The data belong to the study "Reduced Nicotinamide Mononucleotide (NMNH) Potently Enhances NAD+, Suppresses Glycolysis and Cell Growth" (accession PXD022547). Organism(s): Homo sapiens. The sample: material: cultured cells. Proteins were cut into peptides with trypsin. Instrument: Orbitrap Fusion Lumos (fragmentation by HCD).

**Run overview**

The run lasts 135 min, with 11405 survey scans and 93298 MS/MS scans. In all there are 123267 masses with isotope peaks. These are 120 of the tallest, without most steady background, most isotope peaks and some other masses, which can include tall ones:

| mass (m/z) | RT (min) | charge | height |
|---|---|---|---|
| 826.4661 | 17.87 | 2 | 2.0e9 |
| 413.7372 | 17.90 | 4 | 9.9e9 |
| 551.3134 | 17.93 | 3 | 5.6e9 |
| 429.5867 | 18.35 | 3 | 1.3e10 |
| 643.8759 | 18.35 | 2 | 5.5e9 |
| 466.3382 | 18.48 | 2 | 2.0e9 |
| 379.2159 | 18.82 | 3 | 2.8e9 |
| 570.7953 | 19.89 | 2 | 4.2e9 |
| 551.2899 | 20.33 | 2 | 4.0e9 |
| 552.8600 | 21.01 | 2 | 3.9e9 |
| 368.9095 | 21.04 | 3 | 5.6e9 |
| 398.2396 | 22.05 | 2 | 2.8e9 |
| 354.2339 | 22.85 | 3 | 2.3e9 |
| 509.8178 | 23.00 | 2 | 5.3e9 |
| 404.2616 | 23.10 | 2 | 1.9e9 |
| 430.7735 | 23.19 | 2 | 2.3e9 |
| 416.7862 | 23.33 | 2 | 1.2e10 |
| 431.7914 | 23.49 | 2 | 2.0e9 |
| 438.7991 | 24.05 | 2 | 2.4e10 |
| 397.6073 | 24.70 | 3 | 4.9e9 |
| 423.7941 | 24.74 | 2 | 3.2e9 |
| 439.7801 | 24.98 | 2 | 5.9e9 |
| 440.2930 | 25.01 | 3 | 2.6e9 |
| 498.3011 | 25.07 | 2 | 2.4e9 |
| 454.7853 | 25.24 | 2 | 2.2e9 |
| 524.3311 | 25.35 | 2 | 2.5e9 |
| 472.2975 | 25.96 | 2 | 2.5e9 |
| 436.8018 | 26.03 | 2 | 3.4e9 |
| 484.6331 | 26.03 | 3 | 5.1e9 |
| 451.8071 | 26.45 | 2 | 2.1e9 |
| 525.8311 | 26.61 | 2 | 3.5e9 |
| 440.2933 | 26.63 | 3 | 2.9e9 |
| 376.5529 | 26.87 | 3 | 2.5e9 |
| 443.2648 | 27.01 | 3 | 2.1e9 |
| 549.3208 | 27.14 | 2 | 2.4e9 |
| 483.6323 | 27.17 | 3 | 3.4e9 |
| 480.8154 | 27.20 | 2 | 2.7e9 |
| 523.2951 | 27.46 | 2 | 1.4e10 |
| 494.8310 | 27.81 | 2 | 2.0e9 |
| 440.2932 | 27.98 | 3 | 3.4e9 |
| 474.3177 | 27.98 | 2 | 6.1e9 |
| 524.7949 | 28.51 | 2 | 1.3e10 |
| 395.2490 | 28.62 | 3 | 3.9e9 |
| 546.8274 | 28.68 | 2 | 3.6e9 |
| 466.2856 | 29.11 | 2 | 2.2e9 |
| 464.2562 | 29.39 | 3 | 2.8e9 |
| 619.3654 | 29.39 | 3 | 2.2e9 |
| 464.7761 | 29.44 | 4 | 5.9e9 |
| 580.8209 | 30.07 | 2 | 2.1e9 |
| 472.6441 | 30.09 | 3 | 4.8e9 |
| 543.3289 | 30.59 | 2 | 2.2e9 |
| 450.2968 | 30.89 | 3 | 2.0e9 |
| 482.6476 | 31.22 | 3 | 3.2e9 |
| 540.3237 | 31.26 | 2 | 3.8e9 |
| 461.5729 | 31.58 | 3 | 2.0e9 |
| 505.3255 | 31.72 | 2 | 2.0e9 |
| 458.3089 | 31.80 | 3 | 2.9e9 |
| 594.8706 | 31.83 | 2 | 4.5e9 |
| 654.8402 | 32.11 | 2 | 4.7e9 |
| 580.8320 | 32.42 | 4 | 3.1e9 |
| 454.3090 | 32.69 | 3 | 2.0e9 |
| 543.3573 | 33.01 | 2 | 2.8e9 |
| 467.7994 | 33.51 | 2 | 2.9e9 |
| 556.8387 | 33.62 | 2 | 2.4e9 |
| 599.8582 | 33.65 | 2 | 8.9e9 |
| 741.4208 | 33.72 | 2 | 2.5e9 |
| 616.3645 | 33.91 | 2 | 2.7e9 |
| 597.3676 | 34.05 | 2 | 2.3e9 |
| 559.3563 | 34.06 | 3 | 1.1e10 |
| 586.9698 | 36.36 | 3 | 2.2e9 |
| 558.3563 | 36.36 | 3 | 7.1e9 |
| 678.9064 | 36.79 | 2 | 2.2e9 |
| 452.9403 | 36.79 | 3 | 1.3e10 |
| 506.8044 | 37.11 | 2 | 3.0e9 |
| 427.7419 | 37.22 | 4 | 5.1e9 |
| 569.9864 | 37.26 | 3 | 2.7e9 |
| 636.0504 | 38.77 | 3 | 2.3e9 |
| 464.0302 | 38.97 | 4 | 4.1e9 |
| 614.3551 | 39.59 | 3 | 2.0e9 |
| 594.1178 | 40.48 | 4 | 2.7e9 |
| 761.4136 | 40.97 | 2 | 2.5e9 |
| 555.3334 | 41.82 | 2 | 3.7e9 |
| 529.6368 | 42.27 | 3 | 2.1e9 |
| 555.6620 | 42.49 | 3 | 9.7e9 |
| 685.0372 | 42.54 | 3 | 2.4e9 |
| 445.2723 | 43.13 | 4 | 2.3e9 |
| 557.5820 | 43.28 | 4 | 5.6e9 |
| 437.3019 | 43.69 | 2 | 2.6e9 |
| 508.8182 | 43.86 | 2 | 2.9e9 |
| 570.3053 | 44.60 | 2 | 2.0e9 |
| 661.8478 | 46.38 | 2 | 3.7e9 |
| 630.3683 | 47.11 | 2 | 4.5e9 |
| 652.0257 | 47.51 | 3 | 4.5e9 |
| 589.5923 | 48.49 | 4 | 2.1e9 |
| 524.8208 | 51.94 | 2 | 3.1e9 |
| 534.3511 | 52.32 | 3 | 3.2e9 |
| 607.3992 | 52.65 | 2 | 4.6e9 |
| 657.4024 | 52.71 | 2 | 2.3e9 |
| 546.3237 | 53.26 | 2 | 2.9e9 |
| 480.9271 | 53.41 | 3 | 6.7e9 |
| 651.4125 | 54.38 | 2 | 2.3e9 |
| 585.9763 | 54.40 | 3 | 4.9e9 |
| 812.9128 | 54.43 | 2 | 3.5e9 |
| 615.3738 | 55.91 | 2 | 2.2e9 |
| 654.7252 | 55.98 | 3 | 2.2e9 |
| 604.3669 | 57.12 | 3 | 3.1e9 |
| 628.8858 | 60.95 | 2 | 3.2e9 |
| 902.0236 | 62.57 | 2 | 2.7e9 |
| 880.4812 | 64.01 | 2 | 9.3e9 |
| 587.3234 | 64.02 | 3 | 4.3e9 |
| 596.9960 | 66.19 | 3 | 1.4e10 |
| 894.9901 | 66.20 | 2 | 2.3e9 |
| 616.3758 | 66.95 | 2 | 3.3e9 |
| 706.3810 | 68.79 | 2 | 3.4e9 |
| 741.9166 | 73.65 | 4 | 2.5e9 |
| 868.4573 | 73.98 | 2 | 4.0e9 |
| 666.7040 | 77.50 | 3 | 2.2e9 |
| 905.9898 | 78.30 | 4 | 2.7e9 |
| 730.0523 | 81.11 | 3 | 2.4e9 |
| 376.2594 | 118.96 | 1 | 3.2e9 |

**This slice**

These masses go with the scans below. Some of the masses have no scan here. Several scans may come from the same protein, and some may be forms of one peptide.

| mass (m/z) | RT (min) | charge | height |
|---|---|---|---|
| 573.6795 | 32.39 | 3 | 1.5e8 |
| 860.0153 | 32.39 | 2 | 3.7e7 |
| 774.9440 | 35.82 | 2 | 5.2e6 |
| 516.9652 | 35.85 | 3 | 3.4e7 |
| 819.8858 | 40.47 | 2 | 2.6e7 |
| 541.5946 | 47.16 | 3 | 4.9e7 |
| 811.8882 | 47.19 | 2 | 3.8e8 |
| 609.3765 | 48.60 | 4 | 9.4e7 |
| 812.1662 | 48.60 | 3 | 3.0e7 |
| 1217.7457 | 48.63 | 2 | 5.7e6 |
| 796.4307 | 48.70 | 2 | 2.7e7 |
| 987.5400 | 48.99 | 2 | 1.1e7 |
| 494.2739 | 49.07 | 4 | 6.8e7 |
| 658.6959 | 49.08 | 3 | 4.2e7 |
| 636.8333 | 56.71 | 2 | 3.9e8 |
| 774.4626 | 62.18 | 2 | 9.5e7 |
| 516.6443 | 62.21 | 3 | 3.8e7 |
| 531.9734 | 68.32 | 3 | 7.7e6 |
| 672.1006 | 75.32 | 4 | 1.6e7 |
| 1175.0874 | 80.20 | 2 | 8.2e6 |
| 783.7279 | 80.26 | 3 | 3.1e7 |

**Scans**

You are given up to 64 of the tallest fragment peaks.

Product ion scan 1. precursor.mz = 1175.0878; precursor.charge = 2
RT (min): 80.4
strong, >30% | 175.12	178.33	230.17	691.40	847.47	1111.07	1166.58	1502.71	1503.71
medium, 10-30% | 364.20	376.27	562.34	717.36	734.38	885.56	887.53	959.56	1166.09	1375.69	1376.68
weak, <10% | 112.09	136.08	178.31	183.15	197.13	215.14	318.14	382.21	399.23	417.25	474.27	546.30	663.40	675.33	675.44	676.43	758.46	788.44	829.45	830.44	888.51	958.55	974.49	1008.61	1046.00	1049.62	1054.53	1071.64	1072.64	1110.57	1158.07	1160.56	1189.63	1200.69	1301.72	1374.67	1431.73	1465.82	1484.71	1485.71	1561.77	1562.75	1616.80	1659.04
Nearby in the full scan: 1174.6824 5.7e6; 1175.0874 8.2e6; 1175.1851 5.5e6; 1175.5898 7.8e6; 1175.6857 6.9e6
Proposed sequence: ELRFEIGEGENLDLPYGLER 99%
Annotated peaks: y1 = 175.12; y4 = 474.27; y6 = 734.38; y7 = 847.47; y10 = 1189.63; y12 = 1375.69; y19²⁺ = 1110.57; b3 = 399.23; b4 = 546.30; b6 = 788.44; b8 = 974.49; b10 = 1160.56; b13 = 1502.71; y6-NH3 = 717.36; y7-H2O = 829.45; y7-NH3 = 830.44; b3-NH3 = 382.21; b13-H2O = 1484.71; b13-NH3 = 1485.71; a2 = 215.14; parent-H2O²⁺ = 1166.09; parent-NH3²⁺ = 1166.58; int PYG = 318.14; Imm-R-NH3 = 112.09; Imm-Y = 136.08; y12 isotope = 1376.68; b13 isotope = 1503.71

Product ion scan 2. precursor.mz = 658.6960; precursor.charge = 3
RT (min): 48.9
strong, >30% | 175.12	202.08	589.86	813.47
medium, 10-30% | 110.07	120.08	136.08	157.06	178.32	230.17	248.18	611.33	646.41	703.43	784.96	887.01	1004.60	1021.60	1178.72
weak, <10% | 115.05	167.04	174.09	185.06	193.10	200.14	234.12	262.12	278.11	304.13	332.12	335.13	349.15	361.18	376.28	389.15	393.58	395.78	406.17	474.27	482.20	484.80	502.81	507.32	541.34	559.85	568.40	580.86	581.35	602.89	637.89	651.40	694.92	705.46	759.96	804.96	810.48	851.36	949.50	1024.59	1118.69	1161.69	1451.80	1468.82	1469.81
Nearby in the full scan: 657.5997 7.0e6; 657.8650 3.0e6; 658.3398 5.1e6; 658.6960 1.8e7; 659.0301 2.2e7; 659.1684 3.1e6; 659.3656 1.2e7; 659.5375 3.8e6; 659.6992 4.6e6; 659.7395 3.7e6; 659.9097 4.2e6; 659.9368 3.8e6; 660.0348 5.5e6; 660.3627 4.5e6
Proposed sequence: SNFGYNIPLK(+229.16)HLADR 99%
Annotated peaks: y1 = 175.12; y3 = 361.18; y4 = 474.27; y5 = 611.33; y6²⁺ = 484.80; y7²⁺ = 541.34; y8 = 1178.72; y8²⁺ = 589.86; y9²⁺ = 646.41; y10²⁺ = 703.43; y11²⁺ = 784.96; y12²⁺ = 813.47; y13²⁺ = 887.01; b2 = 202.08; b3 = 349.15; b4 = 406.17; y8-NH3 = 1161.69; y8-H2O²⁺ = 580.86; y8-NH3²⁺ = 581.35; y9-NH3²⁺ = 637.89; y10-NH3²⁺ = 694.92; y12-NH3²⁺ = 804.96; b2-NH3 = 185.06; b3-NH3 = 332.12; b4-NH3 = 389.15; a2 = 174.09; int NF-CO = 234.12; int NF = 262.12; int YN = 278.11; int GYN = 335.13; int NFGY = 482.20; int PLK(+229.16) = 568.40; int PLK(+229.16)H = 705.46; Imm-H = 110.07; Imm-F = 120.08; Imm-Y = 136.08; tag ion = 230.17

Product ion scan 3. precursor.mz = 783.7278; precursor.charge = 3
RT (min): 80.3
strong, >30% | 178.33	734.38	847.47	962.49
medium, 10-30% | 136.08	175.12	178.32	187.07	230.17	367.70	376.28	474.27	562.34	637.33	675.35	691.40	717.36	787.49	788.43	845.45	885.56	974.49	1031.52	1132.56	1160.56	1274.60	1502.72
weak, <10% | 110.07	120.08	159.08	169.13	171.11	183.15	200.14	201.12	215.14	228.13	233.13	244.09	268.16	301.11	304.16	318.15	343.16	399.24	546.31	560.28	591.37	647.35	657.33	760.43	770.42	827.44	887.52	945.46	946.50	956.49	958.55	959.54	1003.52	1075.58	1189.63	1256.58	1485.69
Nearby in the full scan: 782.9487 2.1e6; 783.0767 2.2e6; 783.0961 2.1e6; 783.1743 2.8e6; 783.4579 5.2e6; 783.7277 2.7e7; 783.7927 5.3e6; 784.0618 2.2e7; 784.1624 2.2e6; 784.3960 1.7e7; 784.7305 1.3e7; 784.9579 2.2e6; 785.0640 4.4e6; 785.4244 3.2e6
The same neutral mass as scan 1, in a different charge state and at about the same time. Recurring here: scan 1's b8, b10, b13, y1, y4, y6, y7 and y10.
Proposed sequence: ELRFEIGEGENLDLPYGLER 99%
Annotated peaks: y1 = 175.12; y2 = 304.16; y4 = 474.27; y5 = 637.33; y6 = 734.38; y6²⁺ = 367.70; y7 = 847.47; y8 = 962.49; y9 = 1075.58; y10 = 1189.63; b3 = 399.24; b4 = 546.31; b5 = 675.35; b6 = 788.43; b7 = 845.45; b8 = 974.49; b9 = 1031.52; b10 = 1160.56; b11 = 1274.60; b13 = 1502.72; y6-NH3 = 717.36; y8-NH3 = 945.46; b5-H2O = 657.33; b6-H2O = 770.42; b7-H2O = 827.44; b8-H2O = 956.49; b11-H2O = 1256.58; b13-NH3 = 1485.69; a2 = 215.14; a5 = 647.35; a8 = 946.50; a9 = 1003.52; a10 = 1132.56; int GE-CO = 159.08; int IG = 171.11; int GE = 187.07; int NL-CO = 200.14; int NL = 228.13; int EN = 244.09; int GEN = 301.11; int PYG = 318.15; int NLD = 343.16; int PYGLE = 560.28; Imm-F = 120.08; Imm-Y = 136.08

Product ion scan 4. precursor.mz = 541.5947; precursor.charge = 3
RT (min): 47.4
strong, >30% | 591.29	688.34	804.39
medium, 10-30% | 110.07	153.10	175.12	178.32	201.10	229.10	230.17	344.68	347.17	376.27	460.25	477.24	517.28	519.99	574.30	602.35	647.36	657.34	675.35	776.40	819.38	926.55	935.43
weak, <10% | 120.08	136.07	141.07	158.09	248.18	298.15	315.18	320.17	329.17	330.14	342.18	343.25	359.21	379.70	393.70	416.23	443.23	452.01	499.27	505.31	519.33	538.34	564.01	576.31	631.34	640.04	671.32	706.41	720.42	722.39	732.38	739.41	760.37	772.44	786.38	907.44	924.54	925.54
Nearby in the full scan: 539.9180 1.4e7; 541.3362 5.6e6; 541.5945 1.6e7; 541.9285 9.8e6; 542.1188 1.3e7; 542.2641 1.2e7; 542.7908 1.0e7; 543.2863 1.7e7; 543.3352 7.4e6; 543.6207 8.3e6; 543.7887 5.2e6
Proposed sequence: (+229.16)-EGTGTEMPMIGDR 99%
Annotated peaks: y1 = 175.12; y3 = 347.17; y4 = 460.25; y5 = 591.29; y6 = 688.34; y6²⁺ = 344.68; y7 = 819.38; b1 = 359.21; b2 = 416.23; b3 = 517.28; b4 = 574.30; b5 = 675.35; b6 = 804.39; b7 = 935.43; y1-NH3 = 158.09; y3-NH3 = 330.14; y4-NH3 = 443.23; y6-NH3 = 671.32; b3-H2O = 499.27; b5-H2O = 657.34; b6-H2O = 786.38; a5 = 647.36; a6 = 776.40; a7 = 907.44; int MP-CO = 201.10; int MP = 229.10; int PMI = 342.18; tag ion = 230.17

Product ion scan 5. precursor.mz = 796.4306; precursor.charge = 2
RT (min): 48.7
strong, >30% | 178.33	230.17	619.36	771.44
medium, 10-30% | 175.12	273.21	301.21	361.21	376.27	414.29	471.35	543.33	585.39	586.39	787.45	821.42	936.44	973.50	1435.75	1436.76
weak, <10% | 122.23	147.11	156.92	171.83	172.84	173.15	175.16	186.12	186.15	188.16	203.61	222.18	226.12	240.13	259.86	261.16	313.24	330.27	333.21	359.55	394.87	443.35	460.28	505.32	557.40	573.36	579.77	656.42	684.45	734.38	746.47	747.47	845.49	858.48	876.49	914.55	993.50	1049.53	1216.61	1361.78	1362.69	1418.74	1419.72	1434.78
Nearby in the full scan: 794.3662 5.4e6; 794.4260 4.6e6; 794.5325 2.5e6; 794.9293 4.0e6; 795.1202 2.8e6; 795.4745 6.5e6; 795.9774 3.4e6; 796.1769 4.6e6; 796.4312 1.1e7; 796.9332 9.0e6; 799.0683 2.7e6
Proposed sequence: (+229.16)-ALELDSN(+0.98)NEK(+229.16) 99%
Annotated peaks: y1 = 376.27; y2 = 505.32; y3 = 619.36; y5 = 821.42; y6 = 936.44; y7 = 1049.53; b1 = 301.21; b2 = 414.29; b3 = 543.33; b5 = 771.44; b7 = 973.50; a1 = 273.21; tag ion = 230.17

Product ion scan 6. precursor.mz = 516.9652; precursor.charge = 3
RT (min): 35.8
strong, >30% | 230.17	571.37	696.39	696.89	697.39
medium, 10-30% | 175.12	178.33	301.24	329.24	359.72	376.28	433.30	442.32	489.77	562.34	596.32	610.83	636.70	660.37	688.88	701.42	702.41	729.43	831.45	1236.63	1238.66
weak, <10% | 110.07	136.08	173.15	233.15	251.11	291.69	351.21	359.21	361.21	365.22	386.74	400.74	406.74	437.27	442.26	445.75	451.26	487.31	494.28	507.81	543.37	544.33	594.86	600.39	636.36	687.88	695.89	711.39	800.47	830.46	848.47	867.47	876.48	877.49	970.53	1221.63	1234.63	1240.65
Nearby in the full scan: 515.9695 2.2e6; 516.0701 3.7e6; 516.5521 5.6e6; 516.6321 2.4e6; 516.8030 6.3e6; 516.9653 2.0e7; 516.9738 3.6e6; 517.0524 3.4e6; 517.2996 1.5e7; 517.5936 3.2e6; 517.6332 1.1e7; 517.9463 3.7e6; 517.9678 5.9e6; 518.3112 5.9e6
Proposed sequence: (+229.16)-VIEMEREGK(+229.16) 99%
Annotated peaks: y1 = 376.28; y2 = 433.30; y3 = 562.34; y4²⁺ = 359.72; y6²⁺ = 489.77; y8²⁺ = 610.83; b1 = 329.24; b2 = 442.32; b3 = 571.37; b4 = 702.41; b5 = 831.45; b6²⁺ = 494.28; y3-H2O = 544.33; y4-NH3 = 701.42; y4-NH3²⁺ = 351.21; y5-NH3 = 830.46; b6-NH3 = 970.53; a1 = 301.24; a3 = 543.37; tag ion = 230.17

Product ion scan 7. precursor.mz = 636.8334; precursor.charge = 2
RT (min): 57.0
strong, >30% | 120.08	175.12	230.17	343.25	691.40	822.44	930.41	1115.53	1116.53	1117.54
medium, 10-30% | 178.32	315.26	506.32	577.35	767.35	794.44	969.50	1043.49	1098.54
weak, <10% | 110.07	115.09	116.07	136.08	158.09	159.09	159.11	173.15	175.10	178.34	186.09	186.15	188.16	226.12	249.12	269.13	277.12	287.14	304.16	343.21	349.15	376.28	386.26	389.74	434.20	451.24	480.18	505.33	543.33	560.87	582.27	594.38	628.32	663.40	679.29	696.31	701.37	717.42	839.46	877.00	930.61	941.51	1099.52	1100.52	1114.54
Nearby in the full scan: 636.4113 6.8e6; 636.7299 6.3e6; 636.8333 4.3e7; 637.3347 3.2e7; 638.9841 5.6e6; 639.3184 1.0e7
Proposed sequence: (+229.16)-LYANMFER 99%
Annotated peaks: y1 = 175.12; y2 = 304.16; y3 = 451.24; y4 = 582.27; y5 = 696.31; y6 = 767.35; y7 = 930.41; b1 = 343.25; b2 = 506.32; b3 = 577.35; b4 = 691.40; b5 = 822.44; b6 = 969.50; b7 = 1098.54; y1-NH3 = 158.09; y2-NH3 = 287.14; y3-NH3 = 434.20; y5-NH3 = 679.29; a1 = 315.26; a4 = 663.40; a5 = 794.44; a6 = 941.51; parent-NH3²⁺ = 628.32; int FE-CO = 249.12; int FE = 277.12; int YAN = 349.15; Imm-F = 120.08; Imm-Y = 136.08; tag ion = 230.17

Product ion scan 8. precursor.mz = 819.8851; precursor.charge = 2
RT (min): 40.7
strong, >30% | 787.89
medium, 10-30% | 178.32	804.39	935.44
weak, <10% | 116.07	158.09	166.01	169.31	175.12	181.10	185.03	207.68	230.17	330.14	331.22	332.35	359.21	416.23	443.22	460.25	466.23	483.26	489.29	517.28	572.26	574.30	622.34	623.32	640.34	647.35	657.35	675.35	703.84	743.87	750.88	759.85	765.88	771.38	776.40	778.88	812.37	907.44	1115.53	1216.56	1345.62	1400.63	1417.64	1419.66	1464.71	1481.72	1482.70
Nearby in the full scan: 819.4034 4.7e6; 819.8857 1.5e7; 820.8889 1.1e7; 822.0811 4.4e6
Against scan 4, the neutral mass is about 15.99 Da heavier. The peaks in common include scan 4's b2, b3, b4, b5, b6, b7, y1 and y4.
Proposed sequence: (+229.16)-EGTGTEMPM(+15.99)IGDR 95%
Annotated peaks: y1 = 175.12; y4 = 460.25; b1 = 359.21; b2 = 416.23; b3 = 517.28; b4 = 574.30; b5 = 675.35; b6 = 804.39; b7 = 935.44; y1-NH3 = 158.09; y3-NH3 = 330.14; y4-NH3 = 443.22; y6-CH4SO = 640.34; y7-CH4SO = 771.38; y12-CH4SO = 1216.56; b5-H2O = 657.35; b9-CH4SO = 1115.53; a1 = 331.22; a3 = 489.29; a6 = 776.40; a7 = 907.44; parent-CH4SO²⁺ = 787.89; tag ion = 230.17

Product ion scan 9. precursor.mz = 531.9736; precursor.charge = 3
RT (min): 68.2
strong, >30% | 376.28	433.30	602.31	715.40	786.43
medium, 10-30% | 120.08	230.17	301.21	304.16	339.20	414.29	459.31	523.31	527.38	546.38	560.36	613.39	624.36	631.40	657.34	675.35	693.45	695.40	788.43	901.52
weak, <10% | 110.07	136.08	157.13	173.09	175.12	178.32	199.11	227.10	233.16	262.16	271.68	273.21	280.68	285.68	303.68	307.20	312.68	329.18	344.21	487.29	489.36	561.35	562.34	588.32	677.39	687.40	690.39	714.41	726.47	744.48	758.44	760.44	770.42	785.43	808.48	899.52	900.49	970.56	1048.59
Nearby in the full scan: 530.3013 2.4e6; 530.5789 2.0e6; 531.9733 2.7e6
Proposed sequence: (+229.16)-AWDIAIATM(+15.99)K(+229.16) 99%
Annotated peaks: y1 = 376.28; y2 = 523.31; y2²⁺ = 262.16; y3 = 624.36; y3²⁺ = 312.68; y4 = 695.40; y5 = 808.48; b1 = 301.21; b3 = 602.31; b4 = 715.40; b5 = 786.43; b6 = 899.52; b7 = 970.56; y2-CH4SO = 459.31; y3-CH4SO = 560.36; y3-CH4SO²⁺ = 280.68; y3-H2O²⁺ = 303.68; y4-CH4SO = 631.40; y4-H2O = 677.39; y4-H2O²⁺ = 339.20; y5-CH4SO = 744.48; a1 = 273.21; a5 = 758.44; int AT = 173.09; tag ion = 230.17

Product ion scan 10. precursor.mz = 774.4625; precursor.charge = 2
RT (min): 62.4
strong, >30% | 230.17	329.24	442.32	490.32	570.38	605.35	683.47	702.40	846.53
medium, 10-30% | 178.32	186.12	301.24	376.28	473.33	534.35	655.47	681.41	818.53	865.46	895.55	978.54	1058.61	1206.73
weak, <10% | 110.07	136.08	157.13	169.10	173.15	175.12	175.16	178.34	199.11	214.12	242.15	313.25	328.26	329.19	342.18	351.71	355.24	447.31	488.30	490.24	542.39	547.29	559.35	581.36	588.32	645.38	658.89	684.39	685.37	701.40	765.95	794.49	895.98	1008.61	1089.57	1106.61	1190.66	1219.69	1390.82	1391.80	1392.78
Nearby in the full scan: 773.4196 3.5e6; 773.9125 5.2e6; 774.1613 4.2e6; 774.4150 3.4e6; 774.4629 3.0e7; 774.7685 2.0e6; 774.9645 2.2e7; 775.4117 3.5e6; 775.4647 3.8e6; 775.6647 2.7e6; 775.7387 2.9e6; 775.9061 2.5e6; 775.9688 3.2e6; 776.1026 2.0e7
Proposed sequence: (+229.16)-VLQLYPN(+0.98)NK(+229.16) 99%
Annotated peaks: y1 = 376.28; y2 = 490.32; y3 = 605.35; y4 = 702.40; y4²⁺ = 351.71; y5 = 865.46; y6 = 978.54; y7 = 1106.61; y8 = 1219.69; b1 = 329.24; b2 = 442.32; b3 = 570.38; b4 = 683.47; b5 = 846.53; b7 = 1058.61; y3-NH3 = 588.32; y4-H2O = 684.39; y4-NH3 = 685.37; a1 = 301.24; a3 = 542.39; a4 = 655.47; a5 = 818.53; parent-NH3²⁺ = 765.95; int LQ = 242.15; int LQL = 355.24; Imm-Y = 136.08; tag ion = 230.17

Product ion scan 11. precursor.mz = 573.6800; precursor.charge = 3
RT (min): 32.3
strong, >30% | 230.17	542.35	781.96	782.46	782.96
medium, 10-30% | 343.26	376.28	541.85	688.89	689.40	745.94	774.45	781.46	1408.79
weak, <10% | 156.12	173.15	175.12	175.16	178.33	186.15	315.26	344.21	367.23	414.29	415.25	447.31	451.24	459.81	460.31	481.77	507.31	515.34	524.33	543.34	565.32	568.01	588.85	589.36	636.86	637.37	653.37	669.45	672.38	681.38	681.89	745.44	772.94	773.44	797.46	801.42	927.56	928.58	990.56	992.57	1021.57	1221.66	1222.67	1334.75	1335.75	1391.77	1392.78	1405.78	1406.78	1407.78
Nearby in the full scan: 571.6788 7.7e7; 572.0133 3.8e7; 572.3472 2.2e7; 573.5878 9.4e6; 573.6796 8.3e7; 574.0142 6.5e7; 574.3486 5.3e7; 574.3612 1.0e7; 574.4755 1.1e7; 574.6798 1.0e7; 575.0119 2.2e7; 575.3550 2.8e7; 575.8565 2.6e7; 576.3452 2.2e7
Proposed sequence: (+229.16)-LAEEENK(+229.16)AK(+229.16) 90%
Annotated peaks: y1 = 376.28; y2 = 447.31; y4²⁺ = 459.81; y5²⁺ = 524.33; y6²⁺ = 588.85; y7²⁺ = 653.37; y8²⁺ = 688.89; b1 = 343.26; b2 = 414.29; b3 = 543.34; b4 = 672.38; b5 = 801.42; b7²⁺ = 636.86; a1 = 315.26; a3 = 515.34; parent-NH3³⁺ = 568.01; tag ion = 230.17; y4²⁺ isotope = 460.31; y8²⁺ isotope = 689.40

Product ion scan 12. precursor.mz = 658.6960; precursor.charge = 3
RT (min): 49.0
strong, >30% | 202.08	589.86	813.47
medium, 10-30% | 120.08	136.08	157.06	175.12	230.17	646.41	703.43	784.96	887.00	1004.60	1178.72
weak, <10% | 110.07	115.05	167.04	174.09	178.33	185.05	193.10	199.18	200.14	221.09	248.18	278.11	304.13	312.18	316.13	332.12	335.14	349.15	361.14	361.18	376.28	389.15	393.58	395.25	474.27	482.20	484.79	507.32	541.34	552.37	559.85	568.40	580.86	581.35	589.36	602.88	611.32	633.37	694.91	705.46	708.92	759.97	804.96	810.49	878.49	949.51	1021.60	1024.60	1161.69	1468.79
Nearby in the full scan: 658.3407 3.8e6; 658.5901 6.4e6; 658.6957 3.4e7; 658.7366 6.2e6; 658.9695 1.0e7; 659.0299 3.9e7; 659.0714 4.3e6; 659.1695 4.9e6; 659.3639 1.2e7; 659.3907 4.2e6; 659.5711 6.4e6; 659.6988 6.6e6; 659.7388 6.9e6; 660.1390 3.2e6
The same precursor as scan 2 and at about the same time. Recurring here: scan 2's y7²⁺, y8, y8²⁺, y9²⁺, y10²⁺, y11²⁺, y12²⁺ and y13²⁺.
Proposed sequence: SNFGYNIPLK(+229.16)HLADR 99%
Annotated peaks: y1 = 175.12; y3 = 361.18; y4 = 474.27; y5 = 611.32; y6²⁺ = 484.79; y7²⁺ = 541.34; y8 = 1178.72; y8²⁺ = 589.86; y9²⁺ = 646.41; y10²⁺ = 703.43; y11²⁺ = 784.96; y12²⁺ = 813.47; y13²⁺ = 887.00; b2 = 202.08; b3 = 349.15; y8-NH3 = 1161.69; y8-H2O²⁺ = 580.86; y8-NH3²⁺ = 581.35; y10-NH3²⁺ = 694.91; y13-NH3²⁺ = 878.49; b2-NH3 = 185.05; b3-NH3 = 332.12; b4-NH3 = 389.15; a2 = 174.09; int GY-CO = 193.10; int GY = 221.09; int YN = 278.11; int GYN = 335.14; int NFGY = 482.20; int PLK(+229.16) = 568.40; int PLK(+229.16)H = 705.46; Imm-H = 110.07; Imm-F = 120.08; Imm-Y = 136.08; tag ion = 230.17

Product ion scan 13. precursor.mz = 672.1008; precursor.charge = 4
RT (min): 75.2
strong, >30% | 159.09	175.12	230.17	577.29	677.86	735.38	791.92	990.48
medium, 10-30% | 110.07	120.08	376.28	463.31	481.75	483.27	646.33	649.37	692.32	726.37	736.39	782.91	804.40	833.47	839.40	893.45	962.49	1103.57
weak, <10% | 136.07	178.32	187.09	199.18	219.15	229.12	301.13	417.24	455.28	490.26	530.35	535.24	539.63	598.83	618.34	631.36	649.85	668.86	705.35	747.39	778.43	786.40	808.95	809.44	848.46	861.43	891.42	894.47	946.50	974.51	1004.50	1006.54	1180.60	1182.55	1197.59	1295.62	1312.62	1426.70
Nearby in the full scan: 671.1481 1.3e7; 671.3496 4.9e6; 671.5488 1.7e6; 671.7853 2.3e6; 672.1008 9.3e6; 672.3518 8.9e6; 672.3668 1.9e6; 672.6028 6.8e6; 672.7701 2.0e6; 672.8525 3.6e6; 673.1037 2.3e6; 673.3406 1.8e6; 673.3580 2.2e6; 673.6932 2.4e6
Proposed sequence: VFVHYTGWLLDGTK(+229.16)FDSSLDR 99%
Annotated peaks: y1 = 175.12; y4 = 490.26; y5 = 577.29; y6 = 692.32; y7 = 839.40; y8²⁺ = 598.83; y10²⁺ = 677.86; y11²⁺ = 735.38; y12²⁺ = 791.92; y13²⁺ = 848.46; b4 = 483.27; b5 = 646.33; b6 = 747.39; b7 = 804.40; b8 = 990.48; b9 = 1103.57; y10-H2O²⁺ = 668.86; y11-H2O²⁺ = 726.37; y12-H2O²⁺ = 782.91; a2 = 219.15; a4 = 455.28; a5 = 618.34; a8 = 962.49; int LD = 229.12; int HY = 301.13; int DGTK(+229.16) = 631.36; Imm-H = 110.07; Imm-F = 120.08; Imm-Y = 136.07; Imm-W = 159.09; tag ion = 230.17

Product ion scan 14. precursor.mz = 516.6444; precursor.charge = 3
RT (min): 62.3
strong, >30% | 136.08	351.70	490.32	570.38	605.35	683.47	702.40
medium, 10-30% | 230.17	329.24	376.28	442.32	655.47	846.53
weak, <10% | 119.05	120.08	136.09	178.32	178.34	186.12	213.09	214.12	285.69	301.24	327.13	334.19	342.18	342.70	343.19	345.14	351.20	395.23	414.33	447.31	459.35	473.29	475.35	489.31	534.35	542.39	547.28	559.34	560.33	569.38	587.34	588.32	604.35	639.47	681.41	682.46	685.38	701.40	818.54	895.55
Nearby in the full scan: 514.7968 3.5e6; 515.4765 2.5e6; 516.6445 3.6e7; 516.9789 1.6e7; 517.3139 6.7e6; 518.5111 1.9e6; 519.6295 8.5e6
The same neutral mass as scan 10, at another charge and at about the same time. The peaks in common include scan 10's b3, b4, b5, y1, y2, y3, y4 and y4²⁺.
Proposed sequence: (+229.16)-VLQLYPN(+0.98)NK(+229.16) 99%
Annotated peaks: y1 = 376.28; y2 = 490.32; y3 = 605.35; y4 = 702.40; y4²⁺ = 351.70; b1 = 329.24; b2 = 442.32; b3 = 570.38; b4 = 683.47; b5 = 846.53; y2-NH3 = 473.29; y3-H2O = 587.34; y3-NH3 = 588.32; y4-NH3 = 685.38; y4-NH3²⁺ = 343.19; a1 = 301.24; a2 = 414.33; a3 = 542.39; a4 = 655.47; a5 = 818.54; int PN(+0.98) = 213.09; int PN(+0.98)N = 327.13; Imm-Y = 136.08; tag ion = 230.17

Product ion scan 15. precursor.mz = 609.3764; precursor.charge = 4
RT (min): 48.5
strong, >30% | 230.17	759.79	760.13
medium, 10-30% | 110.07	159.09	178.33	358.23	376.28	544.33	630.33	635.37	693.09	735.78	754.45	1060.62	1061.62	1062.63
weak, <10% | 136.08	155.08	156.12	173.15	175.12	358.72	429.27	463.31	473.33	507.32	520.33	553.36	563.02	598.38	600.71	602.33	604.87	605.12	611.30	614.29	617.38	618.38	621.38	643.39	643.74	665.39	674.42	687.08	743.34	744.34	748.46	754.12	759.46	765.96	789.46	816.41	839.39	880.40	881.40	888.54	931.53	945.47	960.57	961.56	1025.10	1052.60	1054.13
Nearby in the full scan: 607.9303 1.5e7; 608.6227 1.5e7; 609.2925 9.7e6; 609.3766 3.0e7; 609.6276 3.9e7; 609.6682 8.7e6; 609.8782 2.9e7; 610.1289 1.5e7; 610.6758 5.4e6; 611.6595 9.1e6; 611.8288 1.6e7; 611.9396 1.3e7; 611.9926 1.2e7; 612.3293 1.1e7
Proposed sequence: (+229.16)-QAAK(+229.16)TEIEK(+229.16)LQMK(+229.16) 99%
Annotated peaks: y1 = 376.28; y2 = 507.32; y3 = 635.37; y4 = 748.46; y5²⁺ = 553.36; y7²⁺ = 674.42; y12³⁺ = 693.09; b1 = 358.23; b6²⁺ = 544.33; b8²⁺ = 665.39; b9³⁺ = 563.02; b10³⁺ = 600.71; b11³⁺ = 643.39; b12³⁺ = 687.08; parent-H2O⁴⁺ = 604.87; parent-NH3⁴⁺ = 605.12; tag ion = 230.17

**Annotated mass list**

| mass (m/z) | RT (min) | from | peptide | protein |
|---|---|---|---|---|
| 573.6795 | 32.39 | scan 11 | (+229.16)-LAEEENK(+229.16)AK(+229.16) | FKBP4 |
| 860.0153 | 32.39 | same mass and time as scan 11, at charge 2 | (+229.16)-LAEEENK(+229.16)AK(+229.16) | FKBP4 |
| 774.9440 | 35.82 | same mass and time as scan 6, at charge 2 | (+229.16)-VIEMEREGK(+229.16) | CKAP5 |
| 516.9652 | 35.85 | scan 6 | (+229.16)-VIEMEREGK(+229.16) | CKAP5 |
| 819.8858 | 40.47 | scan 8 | (+229.16)-EGTGTEMPM(+15.99)IGDR | FKBP4 |
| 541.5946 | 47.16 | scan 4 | (+229.16)-EGTGTEMPMIGDR | FKBP4 |
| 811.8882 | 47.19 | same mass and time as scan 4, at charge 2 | (+229.16)-EGTGTEMPMIGDR | FKBP4 |
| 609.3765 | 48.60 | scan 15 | (+229.16)-QAAK(+229.16)TEIEK(+229.16)LQMK(+229.16) | PSMA3 |
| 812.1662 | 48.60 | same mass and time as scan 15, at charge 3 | (+229.16)-QAAK(+229.16)TEIEK(+229.16)LQMK(+229.16) | PSMA3 |
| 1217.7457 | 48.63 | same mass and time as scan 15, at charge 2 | (+229.16)-QAAK(+229.16)TEIEK(+229.16)LQMK(+229.16) | PSMA3 |
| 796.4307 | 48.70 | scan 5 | (+229.16)-ALELDSN(+0.98)NEK(+229.16) | FKBP4 |
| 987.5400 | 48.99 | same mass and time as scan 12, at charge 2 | SNFGYNIPLK(+229.16)HLADR | PSMA3 |
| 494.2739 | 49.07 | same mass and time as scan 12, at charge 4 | SNFGYNIPLK(+229.16)HLADR | PSMA3 |
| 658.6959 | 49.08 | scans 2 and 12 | SNFGYNIPLK(+229.16)HLADR | PSMA3 |
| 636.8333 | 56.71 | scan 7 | (+229.16)-LYANMFER | FKBP4 |
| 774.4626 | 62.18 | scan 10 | (+229.16)-VLQLYPN(+0.98)NK(+229.16) | FKBP4 |
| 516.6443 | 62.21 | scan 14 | (+229.16)-VLQLYPN(+0.98)NK(+229.16) | FKBP4 |
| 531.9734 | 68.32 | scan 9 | (+229.16)-AWDIAIATM(+15.99)K(+229.16) | FKBP4 |
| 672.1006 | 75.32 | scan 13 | VFVHYTGWLLDGTK(+229.16)FDSSLDR | FKBP4 |
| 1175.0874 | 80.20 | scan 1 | ELRFEIGEGENLDLPYGLER | FKBP4 |
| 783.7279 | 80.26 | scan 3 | ELRFEIGEGENLDLPYGLER | FKBP4 |

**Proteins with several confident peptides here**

- Scans 1, 3, 4, 5, 7, 8, 9, 10, 11, 13 and 14: 8 peptides of Peptidyl-prolyl cis-trans isomerase FKBP4 (FKBP4, Q02790). These scans cover residues 40-73, 89-98, 187-206, 345-354, 379-387 and 410-426 of its 459 residues.
- Scans 2, 12 and 15: 2 peptides of Proteasome subunit alpha type-3 (PSMA3, P25788). These scans cover residues 101-115 and 171-183 of its 255 residues.